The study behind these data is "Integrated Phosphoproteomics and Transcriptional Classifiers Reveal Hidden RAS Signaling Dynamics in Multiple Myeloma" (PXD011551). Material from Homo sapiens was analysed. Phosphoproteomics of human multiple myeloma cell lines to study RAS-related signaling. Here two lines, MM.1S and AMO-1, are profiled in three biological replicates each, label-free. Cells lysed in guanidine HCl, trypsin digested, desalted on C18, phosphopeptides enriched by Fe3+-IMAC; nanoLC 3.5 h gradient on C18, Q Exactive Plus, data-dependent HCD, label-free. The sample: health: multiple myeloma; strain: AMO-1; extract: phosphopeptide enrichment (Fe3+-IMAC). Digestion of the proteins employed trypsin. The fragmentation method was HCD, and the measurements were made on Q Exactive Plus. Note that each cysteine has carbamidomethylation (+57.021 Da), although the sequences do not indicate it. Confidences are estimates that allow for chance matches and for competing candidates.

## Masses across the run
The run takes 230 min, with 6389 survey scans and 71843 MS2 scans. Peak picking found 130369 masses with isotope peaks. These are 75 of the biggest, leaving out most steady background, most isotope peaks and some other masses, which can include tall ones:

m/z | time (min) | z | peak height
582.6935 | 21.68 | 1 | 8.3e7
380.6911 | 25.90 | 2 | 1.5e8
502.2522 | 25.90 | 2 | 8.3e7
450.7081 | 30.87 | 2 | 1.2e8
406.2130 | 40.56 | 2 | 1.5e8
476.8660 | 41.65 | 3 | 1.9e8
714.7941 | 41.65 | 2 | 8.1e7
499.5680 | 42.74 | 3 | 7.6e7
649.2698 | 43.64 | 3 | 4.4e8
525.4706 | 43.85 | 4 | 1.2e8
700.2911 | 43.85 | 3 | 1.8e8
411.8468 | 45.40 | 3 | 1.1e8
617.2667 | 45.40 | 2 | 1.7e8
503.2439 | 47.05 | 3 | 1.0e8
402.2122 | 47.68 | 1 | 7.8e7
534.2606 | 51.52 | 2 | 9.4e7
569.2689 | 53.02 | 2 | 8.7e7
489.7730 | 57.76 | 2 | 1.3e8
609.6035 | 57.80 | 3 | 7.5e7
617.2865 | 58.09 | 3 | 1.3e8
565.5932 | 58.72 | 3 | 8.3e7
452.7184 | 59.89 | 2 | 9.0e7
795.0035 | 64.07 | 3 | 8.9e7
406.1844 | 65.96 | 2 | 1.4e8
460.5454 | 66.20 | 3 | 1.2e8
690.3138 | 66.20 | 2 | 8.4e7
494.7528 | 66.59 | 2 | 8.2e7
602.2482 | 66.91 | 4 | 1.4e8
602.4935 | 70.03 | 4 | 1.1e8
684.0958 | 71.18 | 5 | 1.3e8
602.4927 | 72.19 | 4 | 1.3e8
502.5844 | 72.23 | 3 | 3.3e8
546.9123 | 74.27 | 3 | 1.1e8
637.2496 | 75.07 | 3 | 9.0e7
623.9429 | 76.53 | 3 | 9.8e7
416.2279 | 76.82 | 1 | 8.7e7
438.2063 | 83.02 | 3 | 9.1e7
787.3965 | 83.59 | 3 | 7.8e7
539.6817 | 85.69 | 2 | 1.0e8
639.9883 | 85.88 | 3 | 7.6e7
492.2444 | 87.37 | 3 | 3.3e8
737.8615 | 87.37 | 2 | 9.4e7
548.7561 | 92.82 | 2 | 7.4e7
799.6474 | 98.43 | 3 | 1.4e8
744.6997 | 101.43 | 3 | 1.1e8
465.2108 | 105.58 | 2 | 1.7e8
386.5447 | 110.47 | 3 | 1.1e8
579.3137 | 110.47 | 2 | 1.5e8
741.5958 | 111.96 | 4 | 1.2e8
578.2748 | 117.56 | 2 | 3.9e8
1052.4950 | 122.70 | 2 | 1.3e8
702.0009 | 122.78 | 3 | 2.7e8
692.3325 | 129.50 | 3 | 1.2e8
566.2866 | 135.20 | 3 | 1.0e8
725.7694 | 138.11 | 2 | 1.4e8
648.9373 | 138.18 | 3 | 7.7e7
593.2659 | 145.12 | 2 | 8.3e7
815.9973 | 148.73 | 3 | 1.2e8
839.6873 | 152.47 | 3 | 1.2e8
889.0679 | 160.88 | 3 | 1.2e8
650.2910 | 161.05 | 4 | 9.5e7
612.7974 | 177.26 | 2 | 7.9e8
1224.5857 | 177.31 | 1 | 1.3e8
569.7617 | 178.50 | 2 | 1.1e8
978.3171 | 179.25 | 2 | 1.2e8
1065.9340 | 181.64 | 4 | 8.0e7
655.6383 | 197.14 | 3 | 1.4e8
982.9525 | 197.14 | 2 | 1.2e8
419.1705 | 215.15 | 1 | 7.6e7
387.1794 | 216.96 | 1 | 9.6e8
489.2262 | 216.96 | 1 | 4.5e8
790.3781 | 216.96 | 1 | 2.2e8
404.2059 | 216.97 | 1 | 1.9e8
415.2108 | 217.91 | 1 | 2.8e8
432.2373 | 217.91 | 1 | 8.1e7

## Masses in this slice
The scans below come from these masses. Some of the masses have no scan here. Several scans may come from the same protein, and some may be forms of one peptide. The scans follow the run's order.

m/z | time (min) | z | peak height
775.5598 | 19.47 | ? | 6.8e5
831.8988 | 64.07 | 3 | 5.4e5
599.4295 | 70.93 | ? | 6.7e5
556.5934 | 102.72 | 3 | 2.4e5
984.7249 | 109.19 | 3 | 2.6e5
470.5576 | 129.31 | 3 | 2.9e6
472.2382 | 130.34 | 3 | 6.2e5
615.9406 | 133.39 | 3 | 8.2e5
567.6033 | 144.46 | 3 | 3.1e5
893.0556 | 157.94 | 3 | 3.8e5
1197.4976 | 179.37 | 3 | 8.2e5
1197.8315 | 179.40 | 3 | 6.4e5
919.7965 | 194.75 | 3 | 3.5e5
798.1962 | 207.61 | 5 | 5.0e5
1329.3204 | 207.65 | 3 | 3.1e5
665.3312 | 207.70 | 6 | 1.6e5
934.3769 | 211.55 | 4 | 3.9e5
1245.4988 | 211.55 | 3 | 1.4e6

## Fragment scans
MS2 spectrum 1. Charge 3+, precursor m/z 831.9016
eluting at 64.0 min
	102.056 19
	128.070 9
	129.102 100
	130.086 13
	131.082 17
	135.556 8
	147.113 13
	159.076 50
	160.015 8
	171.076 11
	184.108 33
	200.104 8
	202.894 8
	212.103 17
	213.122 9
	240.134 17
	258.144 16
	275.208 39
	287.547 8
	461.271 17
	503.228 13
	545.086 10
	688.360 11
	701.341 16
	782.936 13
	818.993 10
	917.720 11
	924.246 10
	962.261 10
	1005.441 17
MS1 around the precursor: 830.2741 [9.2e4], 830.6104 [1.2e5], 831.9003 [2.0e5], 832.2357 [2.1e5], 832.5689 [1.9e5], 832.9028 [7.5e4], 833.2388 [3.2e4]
Match: no peptide assigned

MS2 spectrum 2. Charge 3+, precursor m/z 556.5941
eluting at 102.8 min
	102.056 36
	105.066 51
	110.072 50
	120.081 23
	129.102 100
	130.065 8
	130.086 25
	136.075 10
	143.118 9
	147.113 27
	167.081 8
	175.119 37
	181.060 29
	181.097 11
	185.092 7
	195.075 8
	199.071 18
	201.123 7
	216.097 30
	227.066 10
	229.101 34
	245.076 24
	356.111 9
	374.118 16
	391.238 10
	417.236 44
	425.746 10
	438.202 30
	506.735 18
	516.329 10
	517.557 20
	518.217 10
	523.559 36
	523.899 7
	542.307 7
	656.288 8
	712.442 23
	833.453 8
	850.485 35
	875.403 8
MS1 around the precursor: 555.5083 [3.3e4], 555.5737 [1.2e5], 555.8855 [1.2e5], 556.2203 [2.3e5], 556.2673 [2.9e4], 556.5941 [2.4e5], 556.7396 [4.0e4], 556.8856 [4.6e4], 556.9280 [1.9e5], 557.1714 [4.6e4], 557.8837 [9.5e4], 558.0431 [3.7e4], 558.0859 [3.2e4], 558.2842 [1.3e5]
Match: SQEDEISS(ph)PVNKVR
Estimated confidence: very likely
Competing matches: SQEDEIS(ph)SPVNKVR - long shot
Assigned peaks under the best match:
mz,ion
102.056,imm E
175.119,y1
199.071,b2-NH3
216.097,b2
391.238,y7-H3PO4 2+
516.329,y4
712.442,y6

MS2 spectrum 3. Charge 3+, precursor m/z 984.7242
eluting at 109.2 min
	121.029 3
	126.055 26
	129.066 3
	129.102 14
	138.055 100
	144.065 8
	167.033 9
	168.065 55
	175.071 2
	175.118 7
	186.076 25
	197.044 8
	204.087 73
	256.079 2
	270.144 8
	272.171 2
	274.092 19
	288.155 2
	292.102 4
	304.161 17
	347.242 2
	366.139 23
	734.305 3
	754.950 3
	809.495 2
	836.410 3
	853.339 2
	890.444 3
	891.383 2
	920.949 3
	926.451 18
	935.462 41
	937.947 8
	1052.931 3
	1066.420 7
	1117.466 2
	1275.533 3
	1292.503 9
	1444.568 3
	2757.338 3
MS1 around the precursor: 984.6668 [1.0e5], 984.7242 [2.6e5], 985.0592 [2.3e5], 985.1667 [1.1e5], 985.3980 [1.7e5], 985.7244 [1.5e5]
Match: SSLSNNECGSLDKTS(ph)PEMSNSNNDER
Estimated confidence: likely
Competing matches: SSLSNNECGSLDKT(ph)SPEMSNSNNDER - long shot; SSLSNNECGS(ph)LDKTSPEMSNSNNDER - long shot
Assigned peaks under the best match:
mz,ion
175.071,b2
175.118,y1
270.144,b3-H2O
288.155,b3
304.161,y2
734.305,y6
1066.420,y9
1292.503,y11

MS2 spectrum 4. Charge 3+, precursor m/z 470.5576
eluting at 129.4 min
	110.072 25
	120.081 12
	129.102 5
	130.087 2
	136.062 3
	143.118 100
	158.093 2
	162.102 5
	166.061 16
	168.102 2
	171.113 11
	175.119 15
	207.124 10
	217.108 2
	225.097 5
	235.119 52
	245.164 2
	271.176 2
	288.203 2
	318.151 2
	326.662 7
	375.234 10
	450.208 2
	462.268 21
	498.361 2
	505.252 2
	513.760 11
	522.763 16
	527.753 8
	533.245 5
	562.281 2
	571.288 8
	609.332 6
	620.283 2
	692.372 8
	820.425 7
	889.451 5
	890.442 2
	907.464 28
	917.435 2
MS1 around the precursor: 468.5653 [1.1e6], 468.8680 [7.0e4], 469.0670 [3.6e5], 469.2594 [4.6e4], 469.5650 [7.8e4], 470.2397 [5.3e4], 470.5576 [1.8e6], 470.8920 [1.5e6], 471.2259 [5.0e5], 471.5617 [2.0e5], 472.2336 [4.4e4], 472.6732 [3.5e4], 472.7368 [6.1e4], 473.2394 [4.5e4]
Match: GIPHSQT(ph)FSSIR
Estimated confidence: very likely
Competing matches: GIPHS(ph)QTFSSIR - long shot
Assigned peaks under the best match:
mz,ion
110.072,imm H
120.081,imm F
143.118,a2
158.093,y1-NH3
171.113,b2
175.119,y1
207.124,internal PH-CO
225.097,internal HS
235.119,internal PH
271.176,y2-NH3
288.203,y2
375.234,y3
450.208,internal PHSQ
462.268,y4
522.763,y9-H3PO4 2+
571.288,y10-H3PO4 2+
609.332,y5
620.283,y10 2+
692.372,y6-H3PO4
820.425,y7-H3PO4
907.464,y8-H3PO4

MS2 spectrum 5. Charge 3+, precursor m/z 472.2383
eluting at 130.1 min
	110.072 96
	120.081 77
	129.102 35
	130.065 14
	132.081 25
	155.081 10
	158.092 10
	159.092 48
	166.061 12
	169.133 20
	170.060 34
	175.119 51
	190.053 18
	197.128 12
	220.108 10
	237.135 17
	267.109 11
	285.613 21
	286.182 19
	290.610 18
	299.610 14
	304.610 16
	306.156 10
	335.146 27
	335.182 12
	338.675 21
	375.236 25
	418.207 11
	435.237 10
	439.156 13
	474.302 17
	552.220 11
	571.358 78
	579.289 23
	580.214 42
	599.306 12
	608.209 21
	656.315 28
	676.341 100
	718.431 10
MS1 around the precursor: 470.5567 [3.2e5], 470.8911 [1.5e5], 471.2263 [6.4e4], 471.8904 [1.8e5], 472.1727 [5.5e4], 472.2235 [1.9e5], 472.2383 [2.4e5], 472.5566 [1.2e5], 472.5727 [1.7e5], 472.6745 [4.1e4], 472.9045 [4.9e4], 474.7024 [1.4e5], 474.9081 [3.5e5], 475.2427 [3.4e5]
Match: VHS(ph)VGHFPVSIR
Estimated confidence: near certain
Competing matches: none found
Assigned peaks:
mz,ion
110.072,imm H
120.081,imm F
158.092,y1-NH3
175.119,y1
237.135,b2
286.182,y5 2+
306.156,b3-H3PO4
375.236,y3
474.302,y4
571.358,y5
599.306,b6-H3PO4
718.431,y6

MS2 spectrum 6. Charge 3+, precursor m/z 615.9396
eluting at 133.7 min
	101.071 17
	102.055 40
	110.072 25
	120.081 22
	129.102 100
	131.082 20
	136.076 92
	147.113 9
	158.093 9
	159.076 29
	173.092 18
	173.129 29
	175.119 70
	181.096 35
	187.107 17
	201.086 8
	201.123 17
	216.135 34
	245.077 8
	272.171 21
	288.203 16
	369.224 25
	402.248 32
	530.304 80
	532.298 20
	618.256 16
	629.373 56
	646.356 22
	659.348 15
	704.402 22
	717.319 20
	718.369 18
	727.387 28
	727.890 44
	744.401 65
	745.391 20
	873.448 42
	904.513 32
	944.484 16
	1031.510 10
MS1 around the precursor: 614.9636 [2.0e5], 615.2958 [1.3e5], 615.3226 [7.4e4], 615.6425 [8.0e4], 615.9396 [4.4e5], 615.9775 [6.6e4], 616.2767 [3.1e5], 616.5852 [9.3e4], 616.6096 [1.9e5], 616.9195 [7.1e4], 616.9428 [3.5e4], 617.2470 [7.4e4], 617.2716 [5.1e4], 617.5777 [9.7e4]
Match: SKSMS(ph)DVSAEDVQNLR
Estimated confidence: toss-up
Competing matches: SKS(ph)MSDVSAEDVQNLR - long shot
Assigned peaks under the best match:
mz,ion
101.071,imm Q
102.055,imm E
131.082,internal SA-CO
158.093,y1-NH3
159.076,internal SA
173.092,internal AE-CO
175.119,y1
187.107,internal VS
201.086,internal AE
216.135,b2
245.077,internal ED
288.203,y2
402.248,y3
530.304,y4
618.256,b6-H3PO4
629.373,y5
717.319,b7-H3PO4
744.401,y6
873.448,y7
944.484,y8
1031.510,y9

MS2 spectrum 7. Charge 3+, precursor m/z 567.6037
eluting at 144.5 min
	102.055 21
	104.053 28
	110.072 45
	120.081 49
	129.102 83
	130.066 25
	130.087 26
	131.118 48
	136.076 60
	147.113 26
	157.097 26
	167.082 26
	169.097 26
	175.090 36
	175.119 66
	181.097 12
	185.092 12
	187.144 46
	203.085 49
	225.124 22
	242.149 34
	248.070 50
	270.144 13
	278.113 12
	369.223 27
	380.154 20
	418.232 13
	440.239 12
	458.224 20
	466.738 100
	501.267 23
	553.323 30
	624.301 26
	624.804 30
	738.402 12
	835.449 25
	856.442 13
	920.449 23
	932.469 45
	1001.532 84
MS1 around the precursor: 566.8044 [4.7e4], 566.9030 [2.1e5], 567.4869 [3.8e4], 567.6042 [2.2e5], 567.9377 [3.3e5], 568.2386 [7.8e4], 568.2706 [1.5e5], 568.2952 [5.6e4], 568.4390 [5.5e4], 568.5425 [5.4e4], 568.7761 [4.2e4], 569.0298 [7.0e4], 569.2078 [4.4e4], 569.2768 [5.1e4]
Match: IQSCIPS(ph)PGQLQHR
Estimated confidence: near certain
Competing matches: none found
Assigned peaks:
mz,ion
110.072,imm H
175.119,y1
225.124,b2-NH3
242.149,b2
418.232,y7 2+
440.239,y3
501.267,y9-H3PO4 2+
553.323,y4
738.402,y6
835.449,y7
1001.532,y9-H3PO4

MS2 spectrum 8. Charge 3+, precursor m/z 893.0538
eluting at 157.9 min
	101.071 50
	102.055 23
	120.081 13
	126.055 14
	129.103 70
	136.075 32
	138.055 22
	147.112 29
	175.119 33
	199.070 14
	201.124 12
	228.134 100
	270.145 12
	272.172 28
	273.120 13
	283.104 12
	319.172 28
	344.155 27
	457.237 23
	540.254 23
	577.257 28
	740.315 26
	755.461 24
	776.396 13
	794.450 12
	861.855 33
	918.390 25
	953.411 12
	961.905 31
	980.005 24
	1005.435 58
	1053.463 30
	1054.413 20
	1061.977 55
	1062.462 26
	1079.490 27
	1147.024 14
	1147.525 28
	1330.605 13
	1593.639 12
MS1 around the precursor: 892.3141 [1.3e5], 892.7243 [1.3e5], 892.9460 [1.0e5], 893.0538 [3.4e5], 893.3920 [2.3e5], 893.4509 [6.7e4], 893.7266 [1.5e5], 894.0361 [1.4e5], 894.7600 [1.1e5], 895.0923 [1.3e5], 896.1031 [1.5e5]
Match: ASQGLLSSIENS(ph)ESDSSEAKEEGSR
Estimated confidence: toss-up
Competing matches: ASQGLLSSIENSES(ph)DSSEAKEEGSR - toss-up
Assigned peaks under the best match:
mz,ion
101.071,imm Q
102.055,imm E
175.119,y1
201.124,internal LS
273.120,internal SQG
319.172,y3
344.155,b4
457.237,b5
540.254,y10 2+
577.257,y5
740.315,y14-H3PO4 2+
776.396,y7
861.855,y16-H3PO4 2+
918.390,y17-H3PO4 2+
961.905,y18-H3PO4 2+
1005.435,y19-H3PO4 2+
1054.413,y19 2+
1061.977,y20-H3PO4 2+
1062.462,y10-NH3
1079.490,y10
1147.024,y22-H3PO4 2+
1147.525,y22-H3PO4 2+ 13C
1593.639,y15-H3PO4

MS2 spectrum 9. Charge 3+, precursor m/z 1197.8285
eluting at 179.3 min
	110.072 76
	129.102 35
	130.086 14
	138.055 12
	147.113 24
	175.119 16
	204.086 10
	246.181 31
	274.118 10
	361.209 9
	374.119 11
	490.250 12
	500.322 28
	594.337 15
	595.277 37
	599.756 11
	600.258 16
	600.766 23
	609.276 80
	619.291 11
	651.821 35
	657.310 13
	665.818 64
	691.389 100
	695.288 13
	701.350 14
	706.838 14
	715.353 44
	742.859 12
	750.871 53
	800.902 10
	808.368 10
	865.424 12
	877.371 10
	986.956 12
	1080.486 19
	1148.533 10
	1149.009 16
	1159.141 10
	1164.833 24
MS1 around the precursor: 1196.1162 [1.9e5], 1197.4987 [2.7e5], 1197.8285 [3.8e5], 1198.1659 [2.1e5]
Match: KGTCSDQEY(ph)DQYSLEDEEEFDHLPPPQPR via the M+2 peak
Estimated confidence: long shot
Competing matches: KGTCS(ph)DQEYDQYSLEDEEEFDHLPPPQPR via the M+2 peak - long shot; KGTCSDQEYDQY(ph)SLEDEEEFDHLPPPQPR via the M+2 peak - long shot; KGTCSDQEYDQYS(ph)LEDEEEFDHLPPPQPR via the M+2 peak - long shot
Assigned peaks under the best match:
mz,ion
110.072,imm H
175.119,y1
374.119,internal EDE
594.337,y5
691.389,y6

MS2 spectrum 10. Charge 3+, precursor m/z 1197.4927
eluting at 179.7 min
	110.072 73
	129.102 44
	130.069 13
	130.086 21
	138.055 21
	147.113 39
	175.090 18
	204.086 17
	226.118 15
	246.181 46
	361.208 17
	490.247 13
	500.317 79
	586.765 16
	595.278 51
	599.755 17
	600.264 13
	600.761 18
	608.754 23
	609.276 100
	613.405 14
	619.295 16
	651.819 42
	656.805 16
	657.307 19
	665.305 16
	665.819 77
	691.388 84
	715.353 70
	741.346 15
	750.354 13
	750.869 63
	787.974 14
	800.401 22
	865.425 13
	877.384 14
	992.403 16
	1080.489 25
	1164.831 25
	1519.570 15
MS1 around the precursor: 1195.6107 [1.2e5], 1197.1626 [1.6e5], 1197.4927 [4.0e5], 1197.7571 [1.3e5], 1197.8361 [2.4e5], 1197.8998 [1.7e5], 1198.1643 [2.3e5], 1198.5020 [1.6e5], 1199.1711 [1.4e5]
Match: KGTCSDQEY(ph)DQYSLEDEEEFDHLPPPQPR via the M+1 peak
Estimated confidence: long shot
Competing matches: KGTCSDQEYDQY(ph)SLEDEEEFDHLPPPQPR via the M+1 peak - long shot; KGTCS(ph)DQEYDQYSLEDEEEFDHLPPPQPR via the M+1 peak - long shot; KGTCSDQEYDQYS(ph)LEDEEEFDHLPPPQPR via the M+1 peak - long shot
Assigned peaks under the best match:
mz,ion
110.072,imm H
691.388,y6

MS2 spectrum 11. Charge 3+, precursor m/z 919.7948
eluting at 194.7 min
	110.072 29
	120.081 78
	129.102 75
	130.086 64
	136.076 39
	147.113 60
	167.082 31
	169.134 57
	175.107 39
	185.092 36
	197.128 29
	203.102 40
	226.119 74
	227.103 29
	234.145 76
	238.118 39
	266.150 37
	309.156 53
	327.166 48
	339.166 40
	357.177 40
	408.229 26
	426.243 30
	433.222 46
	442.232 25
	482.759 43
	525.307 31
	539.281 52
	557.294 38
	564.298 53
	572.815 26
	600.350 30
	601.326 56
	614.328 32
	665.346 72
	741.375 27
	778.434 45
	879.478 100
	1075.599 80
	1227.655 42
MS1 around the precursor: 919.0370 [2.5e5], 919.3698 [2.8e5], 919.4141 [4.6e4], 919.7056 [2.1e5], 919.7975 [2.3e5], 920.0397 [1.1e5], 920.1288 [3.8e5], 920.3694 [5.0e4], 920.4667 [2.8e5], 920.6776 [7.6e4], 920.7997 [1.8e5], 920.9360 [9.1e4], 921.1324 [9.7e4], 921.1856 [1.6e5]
Match: TTPSATSLPQTVVMTS(ph)PVTLTSQTTK
Estimated confidence: likely
Competing matches: none found
Assigned peaks:
mz,ion
129.102,y1-H2O
130.086,y1-NH3
147.113,y1
175.107,y3 2+
185.092,b2-H2O
203.102,b2
309.156,internal PQT-H2O
327.166,internal PQT
357.177,internal TPSA
525.307,internal PQTVV
557.294,internal PSATSL
564.298,y5
572.815,y11-H3PO4 2+
665.346,y6
741.375,b8-H2O
778.434,y7
879.478,y8
1075.599,y10

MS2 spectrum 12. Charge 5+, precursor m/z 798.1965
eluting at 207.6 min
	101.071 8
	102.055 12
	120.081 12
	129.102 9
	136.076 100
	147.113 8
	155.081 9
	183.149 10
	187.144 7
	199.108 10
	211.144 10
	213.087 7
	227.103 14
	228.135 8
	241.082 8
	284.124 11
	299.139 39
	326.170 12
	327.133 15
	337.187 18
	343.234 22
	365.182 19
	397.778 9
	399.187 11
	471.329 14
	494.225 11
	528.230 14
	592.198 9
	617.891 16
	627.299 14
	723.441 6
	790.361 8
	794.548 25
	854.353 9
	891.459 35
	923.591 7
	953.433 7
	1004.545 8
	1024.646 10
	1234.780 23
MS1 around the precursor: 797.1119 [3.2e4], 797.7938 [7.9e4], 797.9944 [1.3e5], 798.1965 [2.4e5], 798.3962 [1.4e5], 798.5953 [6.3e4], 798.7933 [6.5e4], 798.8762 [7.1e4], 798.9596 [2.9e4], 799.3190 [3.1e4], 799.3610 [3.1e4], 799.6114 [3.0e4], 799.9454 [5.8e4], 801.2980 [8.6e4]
Match: YYPTAEEVYGPEVETIVQEEDT(ph)QPLTEPIIKPVK via the M+2 peak
Estimated confidence: likely
Competing matches: YYPTAEEVY(ph)GPEVETIVQEEDTQPLTEPIIKPVK via the M+2 peak - long shot; YYPTAEEVYGPEVET(ph)IVQEEDTQPLTEPIIKPVK via the M+2 peak - long shot
Assigned peaks under the best match:
mz,ion
101.071,imm Q
102.055,imm E
129.102,y1-H2O
136.076,imm Y
147.113,y1
155.081,internal GP
183.149,internal PL-CO
199.108,internal PT
211.144,internal PL
227.103,internal PE
228.135,internal VQ
284.124,internal GPE
299.139,a2
326.170,internal PEV
327.133,b2
343.234,y3
397.778,y7 2+
399.187,internal PTAE
471.329,y4
528.230,internal PTAEE
617.891,y11 2+
627.299,internal PTAEEV
723.441,y13-H3PO4 2+
794.548,y7
854.353,b7
923.591,y8
953.433,b8
1024.646,y9
1234.780,y11

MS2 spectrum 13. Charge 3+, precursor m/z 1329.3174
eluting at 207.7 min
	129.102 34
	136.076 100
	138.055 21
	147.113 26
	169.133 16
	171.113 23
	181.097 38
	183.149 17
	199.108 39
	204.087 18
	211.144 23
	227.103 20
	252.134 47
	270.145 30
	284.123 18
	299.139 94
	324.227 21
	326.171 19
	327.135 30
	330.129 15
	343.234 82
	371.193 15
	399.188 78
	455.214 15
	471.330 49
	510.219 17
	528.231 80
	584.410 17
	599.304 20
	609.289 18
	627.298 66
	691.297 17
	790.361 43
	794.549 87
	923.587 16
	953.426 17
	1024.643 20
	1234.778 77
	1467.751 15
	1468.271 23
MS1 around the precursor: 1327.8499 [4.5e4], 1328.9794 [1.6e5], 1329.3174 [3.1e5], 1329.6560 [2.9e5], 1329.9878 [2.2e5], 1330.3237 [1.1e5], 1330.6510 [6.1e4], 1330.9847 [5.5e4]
Match: YYPTAEEVYGPEVETIVQEEDT(ph)QPLTEPIIKPVK via the M+1 peak
Estimated confidence: toss-up
Competing matches: YYPTAEEVYGPEVET(ph)IVQEEDTQPLTEPIIKPVK via the M+1 peak - long shot; YYPTAEEVY(ph)GPEVETIVQEEDTQPLTEPIIKPVK via the M+1 peak - long shot
Assigned peaks under the best match:
mz,ion
129.102,y1-H2O
136.076,imm Y
147.113,y1
171.113,internal PT-CO
181.097,internal PT-H2O
183.149,internal PL-CO
199.108,internal PT
211.144,internal PL
227.103,internal PE
252.134,internal PTA-H2O
270.145,internal PTA
284.123,internal GPE
299.139,a2
324.227,internal PII
326.171,internal PEV
327.135,b2
330.129,internal AEE
343.234,y3
399.188,internal PTAE
455.214,internal PEVE
471.330,y4
528.231,internal PTAEE
584.410,y5
627.298,internal PTAEEV
794.549,y7
923.587,y8
953.426,b8
1024.643,y9
1234.778,y11

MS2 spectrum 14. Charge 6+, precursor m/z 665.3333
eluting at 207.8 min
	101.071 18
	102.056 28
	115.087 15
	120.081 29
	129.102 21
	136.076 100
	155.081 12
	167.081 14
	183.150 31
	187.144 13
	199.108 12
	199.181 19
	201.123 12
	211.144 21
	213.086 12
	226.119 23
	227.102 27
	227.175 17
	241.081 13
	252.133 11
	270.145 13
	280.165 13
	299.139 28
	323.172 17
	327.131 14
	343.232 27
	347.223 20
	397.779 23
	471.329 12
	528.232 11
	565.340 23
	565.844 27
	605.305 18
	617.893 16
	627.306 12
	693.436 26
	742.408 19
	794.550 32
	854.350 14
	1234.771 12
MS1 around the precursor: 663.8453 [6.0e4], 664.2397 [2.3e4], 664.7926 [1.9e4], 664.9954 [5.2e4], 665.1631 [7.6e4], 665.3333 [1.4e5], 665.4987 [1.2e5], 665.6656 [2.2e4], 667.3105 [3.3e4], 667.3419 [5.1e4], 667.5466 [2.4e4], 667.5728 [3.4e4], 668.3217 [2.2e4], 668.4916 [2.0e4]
Match: YYPTAEEVY(ph)GPEVETIVQEEDTQPLTEPIIKPVK via the M+2 peak
Estimated confidence: long shot
Competing matches: YYPTAEEVYGPEVET(ph)IVQEEDTQPLTEPIIKPVK via the M+2 peak - long shot; YYPTAEEVYGPEVETIVQEEDT(ph)QPLTEPIIKPVK via the M+2 peak - long shot
Assigned peaks under the best match:
mz,ion
101.071,imm Q
102.056,imm E
129.102,y1-H2O
136.076,imm Y
252.133,internal PTA-H2O
270.145,internal PTA
299.139,a2
327.131,b2
343.232,y3
397.779,y7 2+
471.329,y4
528.232,internal PTAEE
617.893,y11 2+
794.550,y7
854.350,b7
1234.771,y11

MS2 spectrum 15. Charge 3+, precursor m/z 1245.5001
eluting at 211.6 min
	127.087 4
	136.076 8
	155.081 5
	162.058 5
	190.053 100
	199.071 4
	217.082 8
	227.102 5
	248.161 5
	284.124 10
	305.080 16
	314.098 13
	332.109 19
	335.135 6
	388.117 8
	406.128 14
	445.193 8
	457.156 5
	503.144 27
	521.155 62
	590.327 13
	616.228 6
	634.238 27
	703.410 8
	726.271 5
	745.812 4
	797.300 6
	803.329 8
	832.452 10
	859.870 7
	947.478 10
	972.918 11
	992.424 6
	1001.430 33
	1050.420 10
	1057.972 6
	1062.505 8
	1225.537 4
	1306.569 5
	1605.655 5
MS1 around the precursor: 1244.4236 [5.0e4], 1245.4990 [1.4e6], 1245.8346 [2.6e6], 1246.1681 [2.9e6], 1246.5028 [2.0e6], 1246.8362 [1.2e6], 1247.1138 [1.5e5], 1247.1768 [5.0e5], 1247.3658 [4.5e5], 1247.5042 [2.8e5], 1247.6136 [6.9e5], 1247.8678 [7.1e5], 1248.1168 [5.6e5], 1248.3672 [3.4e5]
Match: (ac)-M(ox)DTDLYDEFGNYIGPELDS(ph)DEDDDELGRETK
Estimated confidence: near certain
Competing matches: none found
Assigned peaks:
mz,ion
127.087,internal GP-CO
136.076,imm Y
155.081,internal GP
162.058,a1
190.053,b1
199.071,internal DT-H2O
217.082,internal DT
227.102,internal PE
248.161,y2
284.124,internal GPE
305.080,b2
314.098,internal DTD-H2O
332.109,internal DTD
335.135,internal GNY
388.117,b3-H2O
406.128,b3
445.193,internal DTDL
457.156,b4-CH4SO
503.144,b4-H2O
521.155,b4
590.327,y5
616.228,b5-H2O
634.238,b5
703.410,y6
745.812,y13-H3PO4 2+
797.300,b6
803.329,y14-H3PO4 2+
832.452,y7
859.870,y15-H3PO4 2+
947.478,y8
972.918,y17-H3PO4 2+
1001.430,y18-H3PO4 2+
1050.420,y18 2+
1057.972,y19-H3PO4 2+
1062.505,y9
1306.569,y11
1605.655,y14-H3PO4

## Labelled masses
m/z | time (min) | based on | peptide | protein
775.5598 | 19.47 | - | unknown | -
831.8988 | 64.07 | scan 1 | unknown | -
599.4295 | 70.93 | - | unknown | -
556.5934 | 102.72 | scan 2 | SQEDEISS(ph)PVNKVR (site uncertain) | RIF1
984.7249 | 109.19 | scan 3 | SSLSNNECGSLDKTS(ph)PEMSNSNNDER (site uncertain) | RIF1
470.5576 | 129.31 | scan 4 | GIPHSQT(ph)FSSIR (site uncertain) | SLAIN1
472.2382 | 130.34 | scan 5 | VHS(ph)VGHFPVSIR | SLAIN1
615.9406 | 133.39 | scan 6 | SKSMS(ph)DVSAEDVQNLR (site uncertain) | LMO7
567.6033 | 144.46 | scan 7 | IQSCIPS(ph)PGQLQHR | SLAIN1
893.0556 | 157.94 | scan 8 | ASQGLLSSIENS(ph)ESDSSEAKEEGSR (site uncertain) | RIF1
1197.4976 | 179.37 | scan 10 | KGTCSDQEY(ph)DQYSLEDEEEFDHLPPPQPR via the M+1 peak (only a guess) | SLAIN1, if the peptide is right
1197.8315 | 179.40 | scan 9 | KGTCSDQEY(ph)DQYSLEDEEEFDHLPPPQPR via the M+2 peak (only a guess) | SLAIN1, if the peptide is right
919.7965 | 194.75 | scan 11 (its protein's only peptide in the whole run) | TTPSATSLPQTVVMTS(ph)PVTLTSQTTK (uncertain) | ATF1, if the peptide is right (rests on one peptide)
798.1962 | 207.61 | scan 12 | YYPTAEEVYGPEVETIVQEEDT(ph)QPLTEPIIKPVK via the M+2 peak (site uncertain) | EFTUD2
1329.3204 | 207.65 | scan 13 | YYPTAEEVYGPEVETIVQEEDT(ph)QPLTEPIIKPVK via the M+1 peak (site uncertain) | EFTUD2
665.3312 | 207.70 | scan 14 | YYPTAEEVY(ph)GPEVETIVQEEDTQPLTEPIIKPVK via the M+2 peak (only a guess) | EFTUD2, if the peptide is right
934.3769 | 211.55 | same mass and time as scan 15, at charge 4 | (ac)-M(ox)DTDLYDEFGNYIGPELDS(ph)DEDDDELGRETK | EFTUD2
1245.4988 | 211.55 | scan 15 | (ac)-M(ox)DTDLYDEFGNYIGPELDS(ph)DEDDDELGRETK | EFTUD2

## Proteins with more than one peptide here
- Scans 2, 3 and 8: 3 peptides of Telomere-associated protein RIF1 (RIF1, Q5UIP0). These scans cover residues 1148-1173, 1541-1565 and 2189-2202 of its 2472 residues.
- Scans 4, 5 and 7: 3 peptides of SLAIN motif-containing protein 1 (SLAIN1, Q8ND83). These scans cover residues 348-359 and 446-471 of its 568 residues. Scans 9 and 10 may belong here too.
- Scans 12, 13 and 15: 2 peptides of 116 kDa U5 small nuclear ribonucleoprotein component (EFTUD2, Q15029). These scans cover residues 1-31 and 65-98 of its 972 residues. Scan 14 may belong here too.